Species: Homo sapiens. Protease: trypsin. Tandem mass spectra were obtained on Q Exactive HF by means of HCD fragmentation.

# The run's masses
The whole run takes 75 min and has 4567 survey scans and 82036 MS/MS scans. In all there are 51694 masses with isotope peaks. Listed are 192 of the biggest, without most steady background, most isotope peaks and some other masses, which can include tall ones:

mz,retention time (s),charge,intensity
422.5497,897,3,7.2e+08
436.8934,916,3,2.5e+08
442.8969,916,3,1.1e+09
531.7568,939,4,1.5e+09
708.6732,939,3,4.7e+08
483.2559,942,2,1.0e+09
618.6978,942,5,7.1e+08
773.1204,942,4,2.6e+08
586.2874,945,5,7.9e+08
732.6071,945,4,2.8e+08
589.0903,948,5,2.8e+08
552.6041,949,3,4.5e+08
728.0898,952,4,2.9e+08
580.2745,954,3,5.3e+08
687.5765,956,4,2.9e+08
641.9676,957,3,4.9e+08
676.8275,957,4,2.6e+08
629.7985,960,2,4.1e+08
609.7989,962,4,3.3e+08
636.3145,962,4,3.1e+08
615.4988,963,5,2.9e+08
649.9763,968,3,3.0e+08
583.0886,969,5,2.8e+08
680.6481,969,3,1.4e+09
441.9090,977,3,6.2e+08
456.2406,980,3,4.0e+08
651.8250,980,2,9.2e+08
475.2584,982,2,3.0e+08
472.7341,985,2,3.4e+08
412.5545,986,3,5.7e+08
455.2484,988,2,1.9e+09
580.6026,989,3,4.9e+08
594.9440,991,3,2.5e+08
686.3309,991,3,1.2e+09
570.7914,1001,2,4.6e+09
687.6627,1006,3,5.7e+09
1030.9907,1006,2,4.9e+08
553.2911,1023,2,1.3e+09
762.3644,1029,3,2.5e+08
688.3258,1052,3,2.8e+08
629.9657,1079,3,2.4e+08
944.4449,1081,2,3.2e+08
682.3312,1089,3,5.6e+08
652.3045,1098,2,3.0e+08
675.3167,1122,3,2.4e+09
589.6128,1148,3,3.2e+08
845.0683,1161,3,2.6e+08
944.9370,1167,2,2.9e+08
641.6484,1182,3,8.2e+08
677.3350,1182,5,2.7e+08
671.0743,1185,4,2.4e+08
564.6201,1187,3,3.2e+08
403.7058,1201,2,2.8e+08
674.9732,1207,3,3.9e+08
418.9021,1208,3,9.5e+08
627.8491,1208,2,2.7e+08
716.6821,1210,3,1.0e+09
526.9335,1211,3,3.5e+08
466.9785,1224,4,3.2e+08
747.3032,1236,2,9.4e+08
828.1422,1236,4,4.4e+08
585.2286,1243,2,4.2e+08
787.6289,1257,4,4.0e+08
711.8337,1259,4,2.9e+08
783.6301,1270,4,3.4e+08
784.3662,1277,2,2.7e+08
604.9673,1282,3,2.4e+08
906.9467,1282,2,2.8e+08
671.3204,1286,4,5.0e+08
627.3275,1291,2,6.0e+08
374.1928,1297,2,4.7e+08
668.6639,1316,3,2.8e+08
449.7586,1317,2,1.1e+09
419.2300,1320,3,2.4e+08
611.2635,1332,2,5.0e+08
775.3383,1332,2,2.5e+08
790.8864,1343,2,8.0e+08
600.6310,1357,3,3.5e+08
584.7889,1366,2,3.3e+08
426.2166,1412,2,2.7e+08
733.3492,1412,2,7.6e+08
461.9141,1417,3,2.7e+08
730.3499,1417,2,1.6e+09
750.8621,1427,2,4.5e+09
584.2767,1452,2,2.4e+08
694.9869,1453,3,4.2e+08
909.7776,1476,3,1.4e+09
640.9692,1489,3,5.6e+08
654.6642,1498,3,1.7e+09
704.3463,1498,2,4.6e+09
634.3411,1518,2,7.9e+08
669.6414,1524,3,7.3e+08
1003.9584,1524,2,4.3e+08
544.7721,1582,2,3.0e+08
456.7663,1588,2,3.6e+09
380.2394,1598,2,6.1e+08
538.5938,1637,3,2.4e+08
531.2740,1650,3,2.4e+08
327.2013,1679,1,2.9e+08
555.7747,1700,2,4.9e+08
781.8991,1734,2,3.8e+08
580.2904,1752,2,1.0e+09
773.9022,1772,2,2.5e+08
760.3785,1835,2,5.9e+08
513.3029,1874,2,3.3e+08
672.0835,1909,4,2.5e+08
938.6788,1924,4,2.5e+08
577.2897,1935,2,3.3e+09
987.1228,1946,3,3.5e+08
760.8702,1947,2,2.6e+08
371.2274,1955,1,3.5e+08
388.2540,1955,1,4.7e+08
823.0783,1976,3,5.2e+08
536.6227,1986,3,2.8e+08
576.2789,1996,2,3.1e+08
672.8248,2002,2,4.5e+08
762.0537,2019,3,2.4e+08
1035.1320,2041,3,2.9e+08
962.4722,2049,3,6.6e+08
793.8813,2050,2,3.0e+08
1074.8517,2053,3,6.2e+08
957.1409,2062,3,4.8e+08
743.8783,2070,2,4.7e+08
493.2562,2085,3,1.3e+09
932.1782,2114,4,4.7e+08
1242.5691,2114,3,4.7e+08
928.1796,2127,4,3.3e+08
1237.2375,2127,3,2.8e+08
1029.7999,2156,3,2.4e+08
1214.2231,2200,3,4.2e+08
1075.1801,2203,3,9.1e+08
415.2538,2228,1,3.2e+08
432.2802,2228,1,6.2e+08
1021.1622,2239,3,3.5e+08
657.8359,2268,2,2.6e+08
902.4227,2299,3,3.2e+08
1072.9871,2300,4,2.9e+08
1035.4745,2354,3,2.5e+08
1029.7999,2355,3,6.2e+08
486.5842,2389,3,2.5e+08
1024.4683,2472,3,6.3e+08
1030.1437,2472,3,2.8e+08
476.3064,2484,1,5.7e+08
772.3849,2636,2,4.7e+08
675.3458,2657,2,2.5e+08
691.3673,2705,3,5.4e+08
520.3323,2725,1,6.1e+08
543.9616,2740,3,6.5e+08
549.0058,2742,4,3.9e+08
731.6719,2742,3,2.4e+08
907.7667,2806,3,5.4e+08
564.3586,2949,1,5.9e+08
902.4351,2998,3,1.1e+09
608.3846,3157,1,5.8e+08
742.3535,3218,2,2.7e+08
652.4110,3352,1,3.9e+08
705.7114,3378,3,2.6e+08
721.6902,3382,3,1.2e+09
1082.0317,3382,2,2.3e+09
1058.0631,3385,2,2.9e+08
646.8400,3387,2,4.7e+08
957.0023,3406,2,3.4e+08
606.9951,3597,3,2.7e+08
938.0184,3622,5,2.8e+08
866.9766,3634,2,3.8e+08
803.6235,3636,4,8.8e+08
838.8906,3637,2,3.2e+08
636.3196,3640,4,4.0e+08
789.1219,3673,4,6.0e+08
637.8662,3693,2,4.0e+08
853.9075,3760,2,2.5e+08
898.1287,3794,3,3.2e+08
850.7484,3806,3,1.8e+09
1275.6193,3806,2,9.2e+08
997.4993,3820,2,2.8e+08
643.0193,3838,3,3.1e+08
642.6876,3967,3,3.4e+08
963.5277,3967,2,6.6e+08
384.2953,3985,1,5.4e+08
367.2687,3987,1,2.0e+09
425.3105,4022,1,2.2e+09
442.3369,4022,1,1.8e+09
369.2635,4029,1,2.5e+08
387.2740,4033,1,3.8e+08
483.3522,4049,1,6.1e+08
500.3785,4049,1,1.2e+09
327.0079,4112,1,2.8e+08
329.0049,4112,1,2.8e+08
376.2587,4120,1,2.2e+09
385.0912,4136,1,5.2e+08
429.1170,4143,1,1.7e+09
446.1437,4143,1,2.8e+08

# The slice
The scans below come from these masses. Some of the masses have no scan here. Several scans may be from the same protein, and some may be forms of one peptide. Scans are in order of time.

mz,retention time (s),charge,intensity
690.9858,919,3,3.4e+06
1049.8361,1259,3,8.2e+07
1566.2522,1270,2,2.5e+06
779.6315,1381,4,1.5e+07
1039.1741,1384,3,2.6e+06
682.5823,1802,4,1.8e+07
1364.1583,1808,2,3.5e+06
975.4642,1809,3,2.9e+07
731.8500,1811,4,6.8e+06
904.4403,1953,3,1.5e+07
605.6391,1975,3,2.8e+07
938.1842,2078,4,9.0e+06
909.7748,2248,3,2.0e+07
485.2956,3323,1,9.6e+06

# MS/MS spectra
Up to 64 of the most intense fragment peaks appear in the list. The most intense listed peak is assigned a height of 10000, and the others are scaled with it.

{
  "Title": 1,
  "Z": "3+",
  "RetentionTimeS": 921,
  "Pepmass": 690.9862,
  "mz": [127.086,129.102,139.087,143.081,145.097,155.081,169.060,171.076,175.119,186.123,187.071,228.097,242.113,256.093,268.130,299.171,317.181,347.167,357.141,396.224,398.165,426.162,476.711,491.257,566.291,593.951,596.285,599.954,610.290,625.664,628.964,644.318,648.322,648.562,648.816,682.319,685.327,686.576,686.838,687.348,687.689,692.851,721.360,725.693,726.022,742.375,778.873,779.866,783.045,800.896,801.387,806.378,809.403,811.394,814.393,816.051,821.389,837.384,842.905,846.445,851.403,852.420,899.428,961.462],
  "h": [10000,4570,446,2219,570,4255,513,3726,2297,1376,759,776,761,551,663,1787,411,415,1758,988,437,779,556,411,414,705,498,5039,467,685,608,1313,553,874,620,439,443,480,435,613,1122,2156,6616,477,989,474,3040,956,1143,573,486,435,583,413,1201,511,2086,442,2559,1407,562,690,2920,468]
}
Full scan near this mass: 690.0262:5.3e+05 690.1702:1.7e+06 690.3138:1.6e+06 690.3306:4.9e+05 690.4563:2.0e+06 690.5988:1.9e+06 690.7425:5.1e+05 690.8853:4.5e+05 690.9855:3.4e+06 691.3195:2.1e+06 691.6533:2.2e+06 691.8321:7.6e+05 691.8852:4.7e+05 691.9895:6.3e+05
Candidates, best first: no reliable match

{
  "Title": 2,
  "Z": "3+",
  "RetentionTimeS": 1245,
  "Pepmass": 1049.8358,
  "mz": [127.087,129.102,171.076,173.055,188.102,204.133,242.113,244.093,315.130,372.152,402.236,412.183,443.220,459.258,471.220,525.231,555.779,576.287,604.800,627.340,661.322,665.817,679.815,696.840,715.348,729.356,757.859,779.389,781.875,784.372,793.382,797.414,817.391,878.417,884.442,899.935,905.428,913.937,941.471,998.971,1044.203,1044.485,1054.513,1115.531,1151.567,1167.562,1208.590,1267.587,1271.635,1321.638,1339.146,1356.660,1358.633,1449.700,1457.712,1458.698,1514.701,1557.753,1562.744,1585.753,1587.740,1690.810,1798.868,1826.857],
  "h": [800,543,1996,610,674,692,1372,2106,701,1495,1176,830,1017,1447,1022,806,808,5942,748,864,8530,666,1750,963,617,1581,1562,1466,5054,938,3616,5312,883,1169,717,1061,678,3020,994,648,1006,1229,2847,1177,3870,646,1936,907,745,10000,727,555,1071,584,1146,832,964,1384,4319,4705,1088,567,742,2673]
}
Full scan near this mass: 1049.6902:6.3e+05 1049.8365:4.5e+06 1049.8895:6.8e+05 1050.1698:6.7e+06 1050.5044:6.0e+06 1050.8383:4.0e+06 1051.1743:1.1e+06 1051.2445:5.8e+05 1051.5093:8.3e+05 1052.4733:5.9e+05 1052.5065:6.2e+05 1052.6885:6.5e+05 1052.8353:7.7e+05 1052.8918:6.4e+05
Candidates, best first: no confident match

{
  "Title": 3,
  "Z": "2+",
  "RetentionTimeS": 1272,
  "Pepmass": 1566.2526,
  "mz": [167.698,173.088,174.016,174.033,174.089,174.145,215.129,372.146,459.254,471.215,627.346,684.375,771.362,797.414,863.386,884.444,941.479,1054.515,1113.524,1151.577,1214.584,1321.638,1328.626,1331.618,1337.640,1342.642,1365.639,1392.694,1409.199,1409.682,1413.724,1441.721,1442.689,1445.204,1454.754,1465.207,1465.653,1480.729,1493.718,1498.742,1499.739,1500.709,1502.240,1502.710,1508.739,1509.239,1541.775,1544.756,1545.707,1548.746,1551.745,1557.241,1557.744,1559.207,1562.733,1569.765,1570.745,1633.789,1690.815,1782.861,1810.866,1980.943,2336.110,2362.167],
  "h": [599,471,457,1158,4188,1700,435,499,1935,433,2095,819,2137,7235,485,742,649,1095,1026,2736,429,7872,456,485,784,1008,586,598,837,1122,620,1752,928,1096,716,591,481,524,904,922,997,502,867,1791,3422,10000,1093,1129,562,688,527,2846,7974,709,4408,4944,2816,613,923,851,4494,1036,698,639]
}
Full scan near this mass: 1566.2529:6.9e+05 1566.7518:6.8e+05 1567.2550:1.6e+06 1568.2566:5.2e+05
Candidates, best first:
#1 DGAAGVKGDRGETGAVGAP[Oxidation]GAP[Oxidation]GPP[Oxidation]GSP[Oxidation]GPAGPTGK	fair, 70%
Fragment annotation: 372.146 -> b5 | 459.254 -> y5 | 471.215 -> b6 | 627.346 -> y7 | 684.375 -> y8 | 771.362 -> b9 | 797.414 -> y9 | 884.444 -> y10 | 941.479 -> y11 | 1054.515 -> y12 | 1113.524 -> b12 | 1151.577 -> y13 | 1214.584 -> b13 | 1321.638 -> y15 | 1328.626 -> b31-17^2 | 1342.642 -> b15 | 1365.639 -> b32^2 | 1392.694 -> y16 | 1409.199 -> y32^2 | 1441.721 -> b16 | 1480.729 -> b17-18 | 1498.742 -> b17 | 1499.739 -> y35-18^2 | 1508.739 -> y35^2 | 1509.239 -> y35^2+i | 1541.775 -> a18 | 1544.756 -> y18-18 | 1545.707 -> y18-17 | 1551.745 -> b18-18 | 1557.241 -> precursor-18^2 | 1557.744 -> precursor-17^2 | 1562.733 -> y18 | 1569.765 -> b18 | 1633.789 -> y19 | 1690.815 -> y20 | 1810.866 -> b21 | 1980.943 -> b23

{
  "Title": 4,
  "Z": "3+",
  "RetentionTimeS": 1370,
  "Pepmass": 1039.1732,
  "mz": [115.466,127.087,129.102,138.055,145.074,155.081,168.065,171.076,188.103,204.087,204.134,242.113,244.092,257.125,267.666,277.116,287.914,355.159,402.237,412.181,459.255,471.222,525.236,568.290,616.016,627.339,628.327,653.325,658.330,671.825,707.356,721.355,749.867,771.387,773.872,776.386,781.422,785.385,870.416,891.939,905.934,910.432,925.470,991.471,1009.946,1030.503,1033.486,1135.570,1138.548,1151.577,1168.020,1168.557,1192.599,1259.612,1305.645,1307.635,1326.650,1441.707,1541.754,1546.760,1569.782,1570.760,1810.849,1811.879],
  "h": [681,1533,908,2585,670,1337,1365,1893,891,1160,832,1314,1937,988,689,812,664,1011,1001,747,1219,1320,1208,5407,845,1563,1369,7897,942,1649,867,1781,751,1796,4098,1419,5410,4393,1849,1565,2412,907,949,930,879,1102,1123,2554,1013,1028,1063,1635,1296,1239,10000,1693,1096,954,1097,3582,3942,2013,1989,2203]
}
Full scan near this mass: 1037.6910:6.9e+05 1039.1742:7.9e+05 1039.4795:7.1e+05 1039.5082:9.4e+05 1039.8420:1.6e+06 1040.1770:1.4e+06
Candidates, best first:
#1 DGAAGVKGDRGETGAVGAP[Oxidation]GAP[Oxidation]GPP[Oxidation]GSPGPAGPTGK	speculative, 35%
Fragment annotation: 127.087 -> int GP-28 | 129.102 -> y1-18 | 155.081 -> int GP | 171.076 -> int P[Oxidation]G | 204.134 -> y2 | 242.113 -> int GAP[Oxidation] | 244.092 -> b3 | 257.125 -> int GAAG | 355.159 -> int P[Oxidation]GAP[Oxidation] | 402.237 -> y4 | 412.181 -> int P[Oxidation]GAP[Oxidation]G | 459.255 -> y5 | 471.222 -> b6 | 568.290 -> y13^2 | 627.339 -> y7 | 653.325 -> y15^2 | 671.825 -> b15^2 | 721.355 -> b16^2 | 749.867 -> b17^2 | 773.872 -> y18^2 | 776.386 -> b18-18^2 | 781.422 -> y9 | 785.385 -> b18^2 | 870.416 -> b20^2 | 905.934 -> b21^2 | 910.432 -> b10-17 | 925.470 -> y11 | 1030.503 -> b24-18^2 | 1033.486 -> precursor-17^3 | 1135.570 -> y13 | 1192.599 -> y14 | 1305.645 -> y15 | 1441.707 -> b16 | 1546.760 -> y18 | 1569.782 -> b18 | 1810.849 -> b21

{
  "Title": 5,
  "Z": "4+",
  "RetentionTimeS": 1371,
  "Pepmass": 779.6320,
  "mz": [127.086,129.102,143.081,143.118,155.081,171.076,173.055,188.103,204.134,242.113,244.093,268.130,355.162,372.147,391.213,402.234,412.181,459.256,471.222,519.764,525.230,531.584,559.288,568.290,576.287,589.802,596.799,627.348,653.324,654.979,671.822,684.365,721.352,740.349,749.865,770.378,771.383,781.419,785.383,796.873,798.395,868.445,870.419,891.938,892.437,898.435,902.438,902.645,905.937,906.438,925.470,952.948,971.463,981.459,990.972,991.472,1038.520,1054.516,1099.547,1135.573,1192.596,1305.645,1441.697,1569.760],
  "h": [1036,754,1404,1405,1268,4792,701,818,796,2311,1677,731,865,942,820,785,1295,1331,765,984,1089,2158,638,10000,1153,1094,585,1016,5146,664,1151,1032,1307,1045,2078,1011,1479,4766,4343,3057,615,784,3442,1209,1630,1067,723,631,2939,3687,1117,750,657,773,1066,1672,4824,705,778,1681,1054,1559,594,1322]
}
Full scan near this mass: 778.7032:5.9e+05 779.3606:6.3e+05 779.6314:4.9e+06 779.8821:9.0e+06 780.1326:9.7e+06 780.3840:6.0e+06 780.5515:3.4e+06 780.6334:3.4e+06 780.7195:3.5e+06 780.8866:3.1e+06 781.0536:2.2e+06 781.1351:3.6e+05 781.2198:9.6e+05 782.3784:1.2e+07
Candidates, best first:
#1 DGAAGVKGDRGETGAVGAP[Oxidation]GAP[Oxidation]GPP[Oxidation]GSPGPAGPTGK	fair, 75%
Fragment annotation: 127.086 -> int GP-28 | 129.102 -> y1-18 | 143.081 -> int AA | 155.081 -> int GP | 171.076 -> int P[Oxidation]G | 173.055 -> b2 | 204.134 -> y2 | 242.113 -> int GAP[Oxidation] | 244.093 -> b3 | 268.130 -> int P[Oxidation]GP | 355.162 -> int P[Oxidation]GAP[Oxidation] | 372.147 -> b5 | 391.213 -> y9^2 | 402.234 -> y4 | 412.181 -> int P[Oxidation]GAP[Oxidation]G | 459.256 -> y5 | 471.222 -> b6 | 519.764 -> y12^2 | 525.230 -> int P[Oxidation]GPP[Oxidation]GS | 559.288 -> y13-18^2 | 568.290 -> y13^2 | 596.799 -> y14^2 | 627.348 -> y7 | 653.324 -> y15^2 | 671.822 -> b15^2 | 684.365 -> y8 | 721.352 -> b16^2 | 749.865 -> b17^2 | 781.419 -> y9 | 785.383 -> b18^2 | 868.445 -> y10 | 870.419 -> b20^2 | 905.937 -> b21^2 | 906.438 -> b21^2+i | 925.470 -> y11 | 971.463 -> b34^3 | 990.972 -> b23^2 | 991.472 -> b23^2+i | 1038.520 -> y12 | 1135.573 -> y13 | 1192.596 -> y14 | 1305.645 -> y15 | 1441.697 -> b16 | 1569.760 -> b18

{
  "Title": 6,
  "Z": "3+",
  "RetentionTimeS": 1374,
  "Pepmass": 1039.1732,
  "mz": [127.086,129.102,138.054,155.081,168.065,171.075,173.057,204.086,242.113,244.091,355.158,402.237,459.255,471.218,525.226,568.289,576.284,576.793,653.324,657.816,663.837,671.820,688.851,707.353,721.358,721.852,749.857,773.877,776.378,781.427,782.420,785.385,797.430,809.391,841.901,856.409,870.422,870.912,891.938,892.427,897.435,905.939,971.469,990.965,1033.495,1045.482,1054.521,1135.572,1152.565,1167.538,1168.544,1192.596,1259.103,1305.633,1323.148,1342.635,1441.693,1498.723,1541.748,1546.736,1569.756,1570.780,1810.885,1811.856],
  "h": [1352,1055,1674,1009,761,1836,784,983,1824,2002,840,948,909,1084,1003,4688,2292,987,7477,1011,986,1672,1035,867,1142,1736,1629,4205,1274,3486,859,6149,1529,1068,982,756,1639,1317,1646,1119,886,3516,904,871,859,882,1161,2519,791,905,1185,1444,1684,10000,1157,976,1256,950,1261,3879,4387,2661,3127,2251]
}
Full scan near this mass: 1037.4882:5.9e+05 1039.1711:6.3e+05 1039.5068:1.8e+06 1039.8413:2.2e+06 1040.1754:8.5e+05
Candidates, best first:
#1 DGAAGVKGDRGETGAVGAP[Oxidation]GAP[Oxidation]GPP[Oxidation]GSPGPAGPTGK	speculative, 35%
Fragment annotation: 127.086 -> int GP-28 | 129.102 -> y1-18 | 155.081 -> int GP | 171.075 -> int P[Oxidation]G | 173.057 -> b2 | 242.113 -> int GAP[Oxidation] | 244.091 -> b3 | 355.158 -> int P[Oxidation]GAP[Oxidation] | 402.237 -> y4 | 459.255 -> y5 | 471.218 -> b6 | 525.226 -> int P[Oxidation]GPP[Oxidation]GS | 568.289 -> y13^2 | 653.324 -> y15^2 | 671.820 -> b15^2 | 688.851 -> y16^2 | 721.358 -> b16^2 | 749.857 -> b17^2 | 773.877 -> y18^2 | 776.378 -> b18-18^2 | 781.427 -> y9 | 785.385 -> b18^2 | 809.391 -> y19^2 | 841.901 -> b19^2 | 870.422 -> b20^2 | 897.435 -> b21-17^2 | 905.939 -> b21^2 | 990.965 -> b23^2 | 1033.495 -> precursor-17^3 | 1135.572 -> y13 | 1192.596 -> y14 | 1259.103 -> y29^2 | 1305.633 -> y15 | 1323.148 -> y30^2 | 1342.635 -> b15 | 1441.693 -> b16 | 1498.723 -> b17 | 1546.736 -> y18 | 1569.756 -> b18 | 1810.885 -> b21

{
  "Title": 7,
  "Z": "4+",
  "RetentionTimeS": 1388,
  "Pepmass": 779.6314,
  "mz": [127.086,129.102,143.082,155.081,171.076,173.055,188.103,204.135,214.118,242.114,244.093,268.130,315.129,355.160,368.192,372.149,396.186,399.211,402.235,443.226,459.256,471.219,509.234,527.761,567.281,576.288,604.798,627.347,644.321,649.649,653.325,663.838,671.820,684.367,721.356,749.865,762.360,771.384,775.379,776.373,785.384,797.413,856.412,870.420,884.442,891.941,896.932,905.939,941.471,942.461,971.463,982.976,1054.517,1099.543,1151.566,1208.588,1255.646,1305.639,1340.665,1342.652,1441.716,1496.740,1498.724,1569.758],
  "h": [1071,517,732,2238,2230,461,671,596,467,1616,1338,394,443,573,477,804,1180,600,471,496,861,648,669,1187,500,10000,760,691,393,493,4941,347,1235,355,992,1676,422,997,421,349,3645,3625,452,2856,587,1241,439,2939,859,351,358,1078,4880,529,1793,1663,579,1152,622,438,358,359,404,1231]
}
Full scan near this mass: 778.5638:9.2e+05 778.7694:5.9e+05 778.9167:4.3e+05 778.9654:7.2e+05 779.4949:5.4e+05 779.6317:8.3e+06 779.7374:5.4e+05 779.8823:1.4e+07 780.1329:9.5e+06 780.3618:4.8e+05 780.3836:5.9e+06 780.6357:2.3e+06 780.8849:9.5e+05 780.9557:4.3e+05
Candidates, best first:
#1 DGAAGVKGDRGETGAVGAP[Oxidation]GAPGPP[Oxidation]GSP[Oxidation]GPAGPTGK	fair, 75%
Fragment annotation: 127.086 -> int PG-28 | 129.102 -> y1-18 | 143.082 -> int AA | 155.081 -> int PG | 171.076 -> int P[Oxidation]G | 173.055 -> b2 | 204.135 -> y2 | 242.114 -> int GAP[Oxidation] | 244.093 -> b3 | 268.130 -> int GPP[Oxidation] | 315.129 -> b4 | 355.160 -> int PP[Oxidation]GS | 372.149 -> b5 | 396.186 -> int P[Oxidation]GAPG | 399.211 -> y9^2 | 402.235 -> y4 | 443.226 -> a6 | 459.256 -> y5 | 471.219 -> b6 | 509.234 -> int PGPP[Oxidation]GS | 527.761 -> y12^2 | 567.281 -> y13-18^2 | 576.288 -> y13^2 | 604.798 -> y14^2 | 627.347 -> y7 | 644.321 -> y15-18^2 | 653.325 -> y15^2 | 671.820 -> b15^2 | 684.367 -> y8 | 721.356 -> b16^2 | 749.865 -> b17^2 | 775.379 -> precursor-17^4 | 776.373 -> b18-18^2 | 785.384 -> b18^2 | 797.413 -> y9 | 870.420 -> b20^2 | 884.442 -> y10 | 896.932 -> b21-18^2 | 905.939 -> b21^2 | 941.471 -> y11 | 942.461 -> y23-18^2 | 971.463 -> b34^3 | 982.976 -> b23^2 | 1054.517 -> y12 | 1151.566 -> y13 | 1208.588 -> y14 | 1305.639 -> y15 | 1441.716 -> b16 | 1498.724 -> b17 | 1569.758 -> b18

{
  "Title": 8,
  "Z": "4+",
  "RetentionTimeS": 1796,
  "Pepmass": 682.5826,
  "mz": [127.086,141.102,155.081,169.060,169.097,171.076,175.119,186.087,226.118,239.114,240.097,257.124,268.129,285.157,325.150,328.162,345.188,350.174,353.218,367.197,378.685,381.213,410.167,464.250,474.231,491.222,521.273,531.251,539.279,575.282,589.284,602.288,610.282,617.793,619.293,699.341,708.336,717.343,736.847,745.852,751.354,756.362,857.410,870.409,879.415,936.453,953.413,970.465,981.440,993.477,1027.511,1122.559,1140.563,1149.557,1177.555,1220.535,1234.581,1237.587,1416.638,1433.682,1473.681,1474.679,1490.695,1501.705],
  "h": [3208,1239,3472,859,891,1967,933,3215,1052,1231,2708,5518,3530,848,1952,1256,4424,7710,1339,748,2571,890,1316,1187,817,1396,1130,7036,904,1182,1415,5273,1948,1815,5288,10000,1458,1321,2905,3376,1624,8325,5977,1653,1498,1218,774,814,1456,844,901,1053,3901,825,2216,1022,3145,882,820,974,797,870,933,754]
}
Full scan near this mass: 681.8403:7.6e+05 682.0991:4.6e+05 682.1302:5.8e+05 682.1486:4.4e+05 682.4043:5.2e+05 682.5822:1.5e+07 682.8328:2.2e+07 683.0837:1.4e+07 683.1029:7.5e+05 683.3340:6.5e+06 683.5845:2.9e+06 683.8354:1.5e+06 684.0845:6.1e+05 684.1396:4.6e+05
Candidates, best first:
#1 QGAP[Oxidation]GASGDRGPP[Oxidation]GPVGPP[Oxidation]GLTGPAGEP[Oxidation]GR	fair, 65%
Fragment annotation: 127.086 -> int GP-28 | 141.102 -> int PA-28 | 155.081 -> int GP | 169.060 -> b2-17 | 169.097 -> int PA | 171.076 -> int P[Oxidation]G | 175.119 -> y1 | 186.087 -> b2 | 226.118 -> int GPA | 239.114 -> b3-18 | 240.097 -> b3-17 | 257.124 -> b3 | 268.129 -> int GPP[Oxidation] | 325.150 -> int GPP[Oxidation]G | 328.162 -> y3-17 | 345.188 -> y3 | 350.174 -> y7^2 | 367.197 -> int P[Oxidation]GPV | 378.685 -> y8^2 | 381.213 -> int PP[Oxidation]GL | 410.167 -> b5-17 | 464.250 -> int PP[Oxidation]GPV | 474.231 -> y4 | 521.273 -> int PP[Oxidation]GPVG | 531.251 -> y5 | 539.279 -> int PP[Oxidation]GLTG | 602.288 -> y6 | 610.282 -> b14-18^2 | 699.341 -> y7 | 708.336 -> b16-18^2 | 717.343 -> b16^2 | 736.847 -> b17-18^2 | 745.852 -> b17^2 | 756.362 -> y8 | 857.410 -> y9 | 870.409 -> b20-18^2 | 879.415 -> b20^2 | 953.413 -> b11-17 | 1027.511 -> y11 | 1122.559 -> y12-18 | 1140.563 -> y12 | 1220.535 -> b14-17 | 1416.638 -> b16-17 | 1433.682 -> b16 | 1473.681 -> b17-17 | 1474.679 -> b17-17+i | 1490.695 -> b17

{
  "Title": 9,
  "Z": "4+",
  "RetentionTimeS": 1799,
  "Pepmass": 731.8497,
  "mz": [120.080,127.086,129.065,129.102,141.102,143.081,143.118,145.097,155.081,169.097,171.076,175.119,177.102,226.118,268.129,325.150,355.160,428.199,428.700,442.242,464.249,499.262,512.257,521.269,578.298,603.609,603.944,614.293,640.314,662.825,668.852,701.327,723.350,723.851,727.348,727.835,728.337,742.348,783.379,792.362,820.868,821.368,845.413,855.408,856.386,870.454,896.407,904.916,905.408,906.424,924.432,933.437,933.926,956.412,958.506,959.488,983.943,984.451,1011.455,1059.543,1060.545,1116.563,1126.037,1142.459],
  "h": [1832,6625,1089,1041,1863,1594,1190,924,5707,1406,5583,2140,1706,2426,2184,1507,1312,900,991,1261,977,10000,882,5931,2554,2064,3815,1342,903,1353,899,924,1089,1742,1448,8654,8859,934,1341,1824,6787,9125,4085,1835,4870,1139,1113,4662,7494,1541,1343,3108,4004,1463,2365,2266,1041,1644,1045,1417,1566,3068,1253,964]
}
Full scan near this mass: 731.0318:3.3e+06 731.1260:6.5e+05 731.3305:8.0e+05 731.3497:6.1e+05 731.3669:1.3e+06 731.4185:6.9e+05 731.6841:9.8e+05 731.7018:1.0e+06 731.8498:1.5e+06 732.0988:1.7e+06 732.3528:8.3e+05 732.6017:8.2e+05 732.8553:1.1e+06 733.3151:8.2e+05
Candidates, best first:
#1 GPP[Oxidation]GPVGPP[Oxidation]GLTGPAGEP[Oxidation]GREGSP[Oxidation]GADGPP[Oxidation]GR	fair, 70%
Fragment annotation: 127.086 -> a2 | 129.065 -> int AG | 141.102 -> int PA-28 | 143.081 -> int P[Oxidation]G-28 | 155.081 -> b2 | 169.097 -> int PA | 171.076 -> int P[Oxidation]G | 175.119 -> y1 | 226.118 -> int GPA | 268.129 -> b3 | 325.150 -> b4 | 355.160 -> int PAGE | 428.199 -> y9^2 | 428.700 -> y9^2+i | 442.242 -> y4 | 464.249 -> int PP[Oxidation]GPV | 499.262 -> y5 | 521.269 -> b6 | 578.298 -> b7 | 603.609 -> y19^3 | 603.944 -> y19^3+i | 614.293 -> y6 | 727.348 -> precursor-18^4 | 727.835 -> y15^2 | 728.337 -> y15^2+i | 742.348 -> y8 | 792.362 -> y16^2 | 820.868 -> y17^2 | 821.368 -> y17^2+i | 845.413 -> b10 | 855.408 -> y9 | 856.386 -> y18^2 | 896.407 -> y19-17^2 | 904.916 -> y19^2 | 924.432 -> y10-18 | 933.437 -> y20^2 | 958.506 -> b11 | 983.943 -> y21^2 | 984.451 -> y21^2+i | 1059.543 -> b12 | 1060.545 -> b12+i | 1116.563 -> b13

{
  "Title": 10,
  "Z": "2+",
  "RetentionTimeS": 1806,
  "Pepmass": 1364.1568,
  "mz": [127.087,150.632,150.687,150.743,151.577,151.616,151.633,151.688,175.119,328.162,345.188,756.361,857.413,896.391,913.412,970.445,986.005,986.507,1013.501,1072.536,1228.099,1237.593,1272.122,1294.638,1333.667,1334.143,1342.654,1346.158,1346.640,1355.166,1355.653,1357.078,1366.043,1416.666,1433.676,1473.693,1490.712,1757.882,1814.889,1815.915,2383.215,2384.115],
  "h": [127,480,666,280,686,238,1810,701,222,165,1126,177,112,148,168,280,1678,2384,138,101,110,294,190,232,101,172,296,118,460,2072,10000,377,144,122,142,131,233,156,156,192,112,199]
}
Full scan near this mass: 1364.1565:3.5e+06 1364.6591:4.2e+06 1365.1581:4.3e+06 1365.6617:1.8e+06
Candidates, best first:
#1 QGAP[Oxidation]GASGDRGPP[Oxidation]GPVGPP[Oxidation]GLTGPAGEP[Oxidation]GR	speculative, 30%
Fragment annotation: 175.119 -> y1 | 328.162 -> y3-17 | 345.188 -> y3 | 756.361 -> y8 | 857.413 -> y9 | 896.391 -> b10-17 | 913.412 -> b10 | 970.445 -> b11 | 986.005 -> y21^2 | 986.507 -> y21^2+i | 1294.638 -> y14 | 1355.166 -> precursor-18^2 | 1355.653 -> precursor-17^2 | 1416.666 -> b16-17 | 1433.676 -> b16 | 1490.712 -> b17 | 1757.882 -> y19 | 1814.889 -> y20

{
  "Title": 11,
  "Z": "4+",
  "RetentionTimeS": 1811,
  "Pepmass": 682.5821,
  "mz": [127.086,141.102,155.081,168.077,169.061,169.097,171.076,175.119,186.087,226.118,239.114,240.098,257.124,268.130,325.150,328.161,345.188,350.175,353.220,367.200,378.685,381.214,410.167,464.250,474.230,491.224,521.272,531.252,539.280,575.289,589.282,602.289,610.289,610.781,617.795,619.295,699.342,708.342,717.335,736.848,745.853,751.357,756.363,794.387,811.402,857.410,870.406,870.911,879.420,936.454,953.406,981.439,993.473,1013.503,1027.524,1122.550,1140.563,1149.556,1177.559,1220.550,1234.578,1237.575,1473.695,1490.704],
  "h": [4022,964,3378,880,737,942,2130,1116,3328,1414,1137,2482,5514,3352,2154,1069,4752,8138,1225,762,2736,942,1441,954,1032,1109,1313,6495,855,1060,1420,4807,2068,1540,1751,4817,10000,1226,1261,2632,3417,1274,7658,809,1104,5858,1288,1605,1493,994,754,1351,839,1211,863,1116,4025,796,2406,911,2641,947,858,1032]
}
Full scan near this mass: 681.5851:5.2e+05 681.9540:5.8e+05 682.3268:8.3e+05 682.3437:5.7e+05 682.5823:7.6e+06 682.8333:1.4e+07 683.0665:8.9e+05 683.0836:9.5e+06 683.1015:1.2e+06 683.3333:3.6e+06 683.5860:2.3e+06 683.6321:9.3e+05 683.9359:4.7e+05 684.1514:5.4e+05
Candidates, best first:
#1 QGAP[Oxidation]GASGDRGPP[Oxidation]GPVGPP[Oxidation]GLTGPAGEP[Oxidation]GR	fair, 65%
Fragment annotation: 127.086 -> int GP-28 | 141.102 -> int PA-28 | 155.081 -> int GP | 168.077 -> b2-18 | 169.061 -> b2-17 | 169.097 -> int PA | 171.076 -> int P[Oxidation]G | 175.119 -> y1 | 186.087 -> b2 | 226.118 -> int GPA | 239.114 -> b3-18 | 240.098 -> b3-17 | 257.124 -> b3 | 268.130 -> int GPP[Oxidation] | 325.150 -> int GPP[Oxidation]G | 328.161 -> y3-17 | 345.188 -> y3 | 350.175 -> y7^2 | 367.200 -> int P[Oxidation]GPV | 378.685 -> y8^2 | 381.214 -> int PP[Oxidation]GL | 410.167 -> b5-17 | 464.250 -> int PP[Oxidation]GPV | 474.230 -> y4 | 521.272 -> int PP[Oxidation]GPVG | 531.252 -> y5 | 539.280 -> int PP[Oxidation]GLTG | 602.289 -> y6 | 699.342 -> y7 | 708.342 -> b16-18^2 | 717.335 -> b16^2 | 736.848 -> b17-18^2 | 745.853 -> b17^2 | 756.363 -> y8 | 857.410 -> y9 | 870.406 -> b20-18^2 | 870.911 -> b20-18^2+i | 879.420 -> b20^2 | 953.406 -> b11-17 | 1027.524 -> y11 | 1122.550 -> y12-18 | 1140.563 -> y12 | 1490.704 -> b17

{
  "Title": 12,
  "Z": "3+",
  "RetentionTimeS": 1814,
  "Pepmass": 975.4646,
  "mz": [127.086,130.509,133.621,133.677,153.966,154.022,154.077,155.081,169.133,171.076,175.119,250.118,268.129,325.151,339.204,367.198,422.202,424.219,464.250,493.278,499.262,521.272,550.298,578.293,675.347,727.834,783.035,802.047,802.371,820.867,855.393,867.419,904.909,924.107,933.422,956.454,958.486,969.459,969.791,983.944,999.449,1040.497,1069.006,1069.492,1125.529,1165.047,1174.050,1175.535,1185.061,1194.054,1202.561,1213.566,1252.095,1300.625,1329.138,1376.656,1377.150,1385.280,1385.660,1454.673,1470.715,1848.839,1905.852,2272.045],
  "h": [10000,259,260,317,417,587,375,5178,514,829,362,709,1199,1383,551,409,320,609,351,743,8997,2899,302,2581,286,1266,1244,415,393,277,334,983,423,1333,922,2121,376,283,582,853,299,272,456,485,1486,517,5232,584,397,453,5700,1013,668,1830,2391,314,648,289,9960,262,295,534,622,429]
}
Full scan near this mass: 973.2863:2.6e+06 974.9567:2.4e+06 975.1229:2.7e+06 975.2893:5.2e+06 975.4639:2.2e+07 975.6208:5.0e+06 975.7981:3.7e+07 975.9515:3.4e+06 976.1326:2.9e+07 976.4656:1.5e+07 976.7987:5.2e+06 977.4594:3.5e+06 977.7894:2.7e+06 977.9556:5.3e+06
Candidates, best first:
#1 GPP[Oxidation]GPVGPP[Oxidation]GLTGPAGEP[Oxidation]GREGSP[Oxidation]GADGPP[Oxidation]GR	fair, 70%
Fragment annotation: 127.086 -> a2 | 155.081 -> b2 | 171.076 -> int P[Oxidation]G | 175.119 -> y1 | 250.118 -> b3-18 | 268.129 -> b3 | 325.151 -> b4 | 367.198 -> int P[Oxidation]GPV | 422.202 -> b5 | 424.219 -> int P[Oxidation]GPVG | 464.250 -> int PP[Oxidation]GPV | 493.278 -> a6 | 499.262 -> y5 | 521.272 -> b6 | 550.298 -> a7 | 578.293 -> b7 | 675.347 -> b8 | 727.834 -> y15^2 | 820.867 -> y17^2 | 855.393 -> y9 | 904.909 -> y19^2 | 924.107 -> y30^3 | 933.422 -> y20^2 | 956.454 -> y31^3 | 969.459 -> precursor-18^3 | 969.791 -> precursor-17^3 | 983.944 -> y21^2 | 999.449 -> y11 | 1040.497 -> y22^2 | 1069.006 -> y23^2 | 1125.529 -> y24^2 | 1165.047 -> y25-18^2 | 1174.050 -> y25^2 | 1194.054 -> y26-17^2 | 1202.561 -> y26^2 | 1213.566 -> b27^2 | 1252.095 -> y27^2 | 1300.625 -> y28^2 | 1329.138 -> y29^2 | 1376.656 -> y30-18^2 | 1377.150 -> y30-17^2 | 1385.660 -> y30^2 | 1454.673 -> y15 | 1470.715 -> b17

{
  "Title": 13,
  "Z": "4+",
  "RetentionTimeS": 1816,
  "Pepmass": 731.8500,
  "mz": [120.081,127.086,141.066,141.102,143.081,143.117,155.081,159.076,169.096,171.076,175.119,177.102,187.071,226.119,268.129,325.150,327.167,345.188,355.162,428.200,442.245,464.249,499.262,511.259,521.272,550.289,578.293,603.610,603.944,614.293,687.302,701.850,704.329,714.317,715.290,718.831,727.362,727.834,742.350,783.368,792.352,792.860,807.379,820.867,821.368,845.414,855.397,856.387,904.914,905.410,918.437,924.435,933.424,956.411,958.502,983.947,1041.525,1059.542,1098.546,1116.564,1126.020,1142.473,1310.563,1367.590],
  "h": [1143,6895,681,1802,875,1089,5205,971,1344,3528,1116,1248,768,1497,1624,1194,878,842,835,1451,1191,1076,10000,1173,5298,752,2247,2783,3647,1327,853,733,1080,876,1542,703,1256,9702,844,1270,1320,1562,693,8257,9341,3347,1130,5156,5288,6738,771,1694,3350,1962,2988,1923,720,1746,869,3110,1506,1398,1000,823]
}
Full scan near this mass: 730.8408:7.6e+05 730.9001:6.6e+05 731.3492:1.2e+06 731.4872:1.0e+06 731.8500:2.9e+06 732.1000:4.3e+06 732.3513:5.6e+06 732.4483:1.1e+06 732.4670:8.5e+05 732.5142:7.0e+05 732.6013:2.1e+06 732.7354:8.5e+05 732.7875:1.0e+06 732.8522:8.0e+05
Candidates, best first:
#1 GPP[Oxidation]GPVGPP[Oxidation]GLTGPAGEP[Oxidation]GREGSP[Oxidation]GADGPP[Oxidation]GR	tentative, 60%
Fragment annotation: 127.086 -> a2 | 141.066 -> int TG-18 | 141.102 -> int PA-28 | 143.081 -> int P[Oxidation]G-28 | 155.081 -> b2 | 159.076 -> int TG | 169.096 -> int PA | 171.076 -> int P[Oxidation]G | 175.119 -> y1 | 187.071 -> int GE | 226.119 -> int GPA | 268.129 -> b3 | 325.150 -> b4 | 327.167 -> int TGPA | 345.188 -> y3 | 355.162 -> int PAGE | 428.200 -> y9^2 | 442.245 -> y4 | 464.249 -> int PP[Oxidation]GPV | 499.262 -> y5 | 521.272 -> b6 | 578.293 -> b7 | 603.610 -> y19^3 | 603.944 -> y19^3+i | 614.293 -> y6 | 718.831 -> y15-18^2 | 727.834 -> y15^2 | 742.350 -> y8 | 792.352 -> y16^2 | 792.860 -> y16^2+i | 820.867 -> y17^2 | 821.368 -> y17^2+i | 845.414 -> b10 | 855.397 -> y9 | 856.387 -> y18^2 | 904.914 -> y19^2 | 905.410 -> y19^2+i | 933.424 -> y20^2 | 958.502 -> b11 | 983.947 -> y21^2 | 1059.542 -> b12 | 1116.564 -> b13

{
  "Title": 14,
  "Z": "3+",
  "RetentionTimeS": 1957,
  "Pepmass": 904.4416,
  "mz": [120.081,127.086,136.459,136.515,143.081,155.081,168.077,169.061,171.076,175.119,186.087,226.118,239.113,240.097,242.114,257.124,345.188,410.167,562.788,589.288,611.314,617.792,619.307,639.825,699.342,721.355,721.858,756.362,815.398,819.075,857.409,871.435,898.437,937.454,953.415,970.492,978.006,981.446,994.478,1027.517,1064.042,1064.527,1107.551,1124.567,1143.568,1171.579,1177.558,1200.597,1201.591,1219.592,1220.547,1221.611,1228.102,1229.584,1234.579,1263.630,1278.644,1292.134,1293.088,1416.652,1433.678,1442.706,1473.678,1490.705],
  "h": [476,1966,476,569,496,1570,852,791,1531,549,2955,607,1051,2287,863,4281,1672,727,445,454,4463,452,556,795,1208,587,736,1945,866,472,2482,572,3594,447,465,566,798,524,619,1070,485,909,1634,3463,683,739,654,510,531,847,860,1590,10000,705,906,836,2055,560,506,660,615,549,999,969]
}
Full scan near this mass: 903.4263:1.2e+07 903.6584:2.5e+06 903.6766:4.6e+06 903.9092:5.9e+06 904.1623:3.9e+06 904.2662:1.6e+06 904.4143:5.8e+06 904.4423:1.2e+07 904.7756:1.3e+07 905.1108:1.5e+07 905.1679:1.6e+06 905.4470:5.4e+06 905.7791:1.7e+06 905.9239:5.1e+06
Candidates, best first:
#1 QGAP[Oxidation]GASGDRGPP[Oxidation]GPVGPPGLTGPAGEP[Oxidation]GR	fair, 65%
Fragment annotation: 127.086 -> int GP-28 | 143.081 -> int P[Oxidation]G-28 | 155.081 -> int GP | 168.077 -> b2-18 | 169.061 -> b2-17 | 171.076 -> int P[Oxidation]G | 175.119 -> y1 | 186.087 -> b2 | 226.118 -> int GPA | 239.113 -> b3-18 | 240.097 -> b3-17 | 242.114 -> int GAP[Oxidation] | 257.124 -> b3 | 345.188 -> y3 | 410.167 -> b5-17 | 562.788 -> y12^2 | 611.314 -> y13^2 | 639.825 -> y14^2 | 699.342 -> y7 | 756.362 -> y8 | 819.075 -> y27^3 | 857.409 -> y9 | 898.437 -> precursor-18^3 | 953.415 -> b11-17 | 970.492 -> y10 | 978.006 -> y21^2 | 1027.517 -> y11 | 1064.042 -> y23^2 | 1107.551 -> y24^2 | 1124.567 -> y12 | 1171.579 -> y26^2 | 1219.592 -> y27-17^2 | 1228.102 -> y27^2 | 1263.630 -> y28^2 | 1278.644 -> y14 | 1292.134 -> y29^2 | 1416.652 -> b16-17 | 1433.678 -> b16 | 1473.678 -> b17-17 | 1490.705 -> b17

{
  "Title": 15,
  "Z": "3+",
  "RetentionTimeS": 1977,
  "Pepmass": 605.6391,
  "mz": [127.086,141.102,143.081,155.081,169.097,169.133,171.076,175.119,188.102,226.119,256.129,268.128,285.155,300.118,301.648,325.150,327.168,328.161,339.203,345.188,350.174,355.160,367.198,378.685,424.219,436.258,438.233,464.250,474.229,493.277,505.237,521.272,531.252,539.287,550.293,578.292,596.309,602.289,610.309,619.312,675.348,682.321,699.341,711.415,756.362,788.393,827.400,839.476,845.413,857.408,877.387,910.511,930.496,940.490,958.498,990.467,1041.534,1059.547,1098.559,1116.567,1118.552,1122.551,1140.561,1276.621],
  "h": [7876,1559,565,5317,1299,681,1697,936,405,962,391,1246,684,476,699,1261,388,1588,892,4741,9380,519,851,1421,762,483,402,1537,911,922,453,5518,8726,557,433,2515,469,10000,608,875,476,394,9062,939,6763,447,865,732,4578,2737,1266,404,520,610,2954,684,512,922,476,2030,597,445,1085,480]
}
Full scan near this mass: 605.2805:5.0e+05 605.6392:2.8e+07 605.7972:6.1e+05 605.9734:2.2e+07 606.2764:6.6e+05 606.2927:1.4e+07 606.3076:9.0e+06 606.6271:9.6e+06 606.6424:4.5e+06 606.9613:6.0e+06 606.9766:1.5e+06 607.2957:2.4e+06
Candidates, best first:
#1 GPP[Oxidation]GPVGPP[Oxidation]GLTGPAGEP[Oxidation]GR	fair, 65%
#2 GP[Oxidation]PGPVGPP[Oxidation]GLTGPAGEP[Oxidation]GR	speculative, 10%
Too few site-determining ions to place the modification firmly.
Fragment annotation, assuming the first: 127.086 -> a2 | 141.102 -> int PA-28 | 143.081 -> int P[Oxidation]G-28 | 155.081 -> b2 | 169.097 -> int PA | 171.076 -> int P[Oxidation]G | 175.119 -> y1 | 226.119 -> int GPA | 256.129 -> int TGP | 268.128 -> b3 | 300.118 -> int GEP[Oxidation] | 301.648 -> y6^2 | 325.150 -> b4 | 327.168 -> int TGPA | 328.161 -> y3-17 | 345.188 -> y3 | 350.174 -> y7^2 | 355.160 -> int PAGE | 367.198 -> int P[Oxidation]GPV | 378.685 -> y8^2 | 424.219 -> int P[Oxidation]GPVG | 464.250 -> int PP[Oxidation]GPV | 474.229 -> y4 | 493.277 -> a6 | 521.272 -> b6 | 531.252 -> y5 | 578.292 -> b7 | 602.289 -> y6 | 610.309 -> y13-18^2 | 619.312 -> y13^2 | 675.348 -> b8 | 682.321 -> y7-17 | 699.341 -> y7 | 756.362 -> y8 | 788.393 -> b9 | 827.400 -> b10-18 | 845.413 -> b10 | 857.408 -> y9 | 940.490 -> b11-18 | 958.498 -> b11 | 1041.534 -> b12-18 | 1059.547 -> b12 | 1098.559 -> b13-18 | 1116.567 -> b13 | 1122.551 -> y12-18 | 1140.561 -> y12 | 1276.621 -> y14-18

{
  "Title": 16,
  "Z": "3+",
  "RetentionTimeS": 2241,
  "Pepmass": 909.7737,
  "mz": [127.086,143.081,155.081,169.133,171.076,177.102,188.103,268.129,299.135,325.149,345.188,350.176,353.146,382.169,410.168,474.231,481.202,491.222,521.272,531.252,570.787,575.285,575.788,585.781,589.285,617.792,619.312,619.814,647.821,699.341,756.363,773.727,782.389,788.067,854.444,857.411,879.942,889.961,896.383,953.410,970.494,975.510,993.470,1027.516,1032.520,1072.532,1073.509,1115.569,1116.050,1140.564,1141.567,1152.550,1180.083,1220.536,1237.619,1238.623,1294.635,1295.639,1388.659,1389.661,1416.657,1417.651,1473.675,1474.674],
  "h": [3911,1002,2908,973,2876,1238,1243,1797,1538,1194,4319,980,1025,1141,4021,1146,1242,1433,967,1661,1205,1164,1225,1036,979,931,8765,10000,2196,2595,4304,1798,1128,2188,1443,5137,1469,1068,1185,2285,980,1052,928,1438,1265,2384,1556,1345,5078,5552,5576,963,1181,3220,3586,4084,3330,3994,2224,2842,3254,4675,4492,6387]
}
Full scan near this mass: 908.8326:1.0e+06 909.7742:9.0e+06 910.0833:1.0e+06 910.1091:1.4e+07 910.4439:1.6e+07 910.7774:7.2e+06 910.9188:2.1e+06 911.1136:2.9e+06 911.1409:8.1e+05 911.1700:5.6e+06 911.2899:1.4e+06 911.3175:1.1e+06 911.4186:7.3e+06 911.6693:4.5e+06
Candidates, best first:
#1 QGAP[Oxidation]GASGDRGPP[Oxidation]GPVGPP[Oxidation]GLTGPAGEP[Oxidation]GR	speculative, 35%
Fragment annotation: 127.086 -> int GP-28 | 143.081 -> int P[Oxidation]G-28 | 155.081 -> int GP | 171.076 -> int P[Oxidation]G | 268.129 -> int GPP[Oxidation] | 299.135 -> int GAP[Oxidation]G | 325.149 -> int GPP[Oxidation]G | 345.188 -> y3 | 350.176 -> y7^2 | 353.146 -> b4-17 | 410.168 -> b5-17 | 474.231 -> y4 | 481.202 -> b6-17 | 521.272 -> int PP[Oxidation]GPVG | 531.252 -> y5 | 570.787 -> y12^2 | 619.312 -> y13^2 | 619.814 -> y13^2+i | 647.821 -> y14^2 | 699.341 -> y7 | 756.363 -> y8 | 857.411 -> y9 | 896.383 -> b10-17 | 953.410 -> b11-17 | 970.494 -> y10 | 1027.516 -> y11 | 1140.564 -> y12 | 1141.567 -> y12+i | 1220.536 -> b14-17 | 1237.619 -> y13 | 1238.623 -> y13+i | 1294.635 -> y14 | 1295.639 -> y14+i | 1416.657 -> b16-17 | 1417.651 -> b16-17+i | 1473.675 -> b17-17 | 1474.674 -> b17-17+i

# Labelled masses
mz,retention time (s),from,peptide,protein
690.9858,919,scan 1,not assigned,-
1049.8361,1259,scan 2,not assigned,-
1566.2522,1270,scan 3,DGAAGVKGDRGETGAVGAP[Oxidation]GAP[Oxidation]GPP[Oxidation]GSP[Oxidation]GPAGPTGK (uncertain),"COL2A1, if the peptide is right"
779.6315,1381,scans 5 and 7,DGAAGVKGDRGETGAVGAP[Oxidation]GAP[Oxidation]GPP[Oxidation]GSPGPAGPTGK (uncertain),"COL2A1, if the peptide is right"
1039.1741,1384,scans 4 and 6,DGAAGVKGDRGETGAVGAP[Oxidation]GAP[Oxidation]GPP[Oxidation]GSPGPAGPTGK (only a guess),"COL2A1, if the peptide is right"
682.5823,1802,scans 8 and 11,QGAP[Oxidation]GASGDRGPP[Oxidation]GPVGPP[Oxidation]GLTGPAGEP[Oxidation]GR (uncertain),"COL2A1, if the peptide is right"
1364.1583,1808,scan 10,QGAP[Oxidation]GASGDRGPP[Oxidation]GPVGPP[Oxidation]GLTGPAGEP[Oxidation]GR (only a guess),"COL2A1, if the peptide is right"
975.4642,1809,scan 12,GPP[Oxidation]GPVGPP[Oxidation]GLTGPAGEP[Oxidation]GREGSP[Oxidation]GADGPP[Oxidation]GR (uncertain),"COL2A1, if the peptide is right"
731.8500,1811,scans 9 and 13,GPP[Oxidation]GPVGPP[Oxidation]GLTGPAGEP[Oxidation]GREGSP[Oxidation]GADGPP[Oxidation]GR (uncertain),"COL2A1, if the peptide is right"
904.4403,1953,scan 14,QGAP[Oxidation]GASGDRGPP[Oxidation]GPVGPPGLTGPAGEP[Oxidation]GR (uncertain),"COL2A1, if the peptide is right"
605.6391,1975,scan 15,GPP[Oxidation]GPVGPP[Oxidation]GLTGPAGEP[Oxidation]GR (uncertain),"COL2A1, if the peptide is right"
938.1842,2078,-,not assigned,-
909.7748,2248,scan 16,QGAP[Oxidation]GASGDRGPP[Oxidation]GPVGPP[Oxidation]GLTGPAGEP[Oxidation]GR (only a guess),"COL2A1, if the peptide is right"
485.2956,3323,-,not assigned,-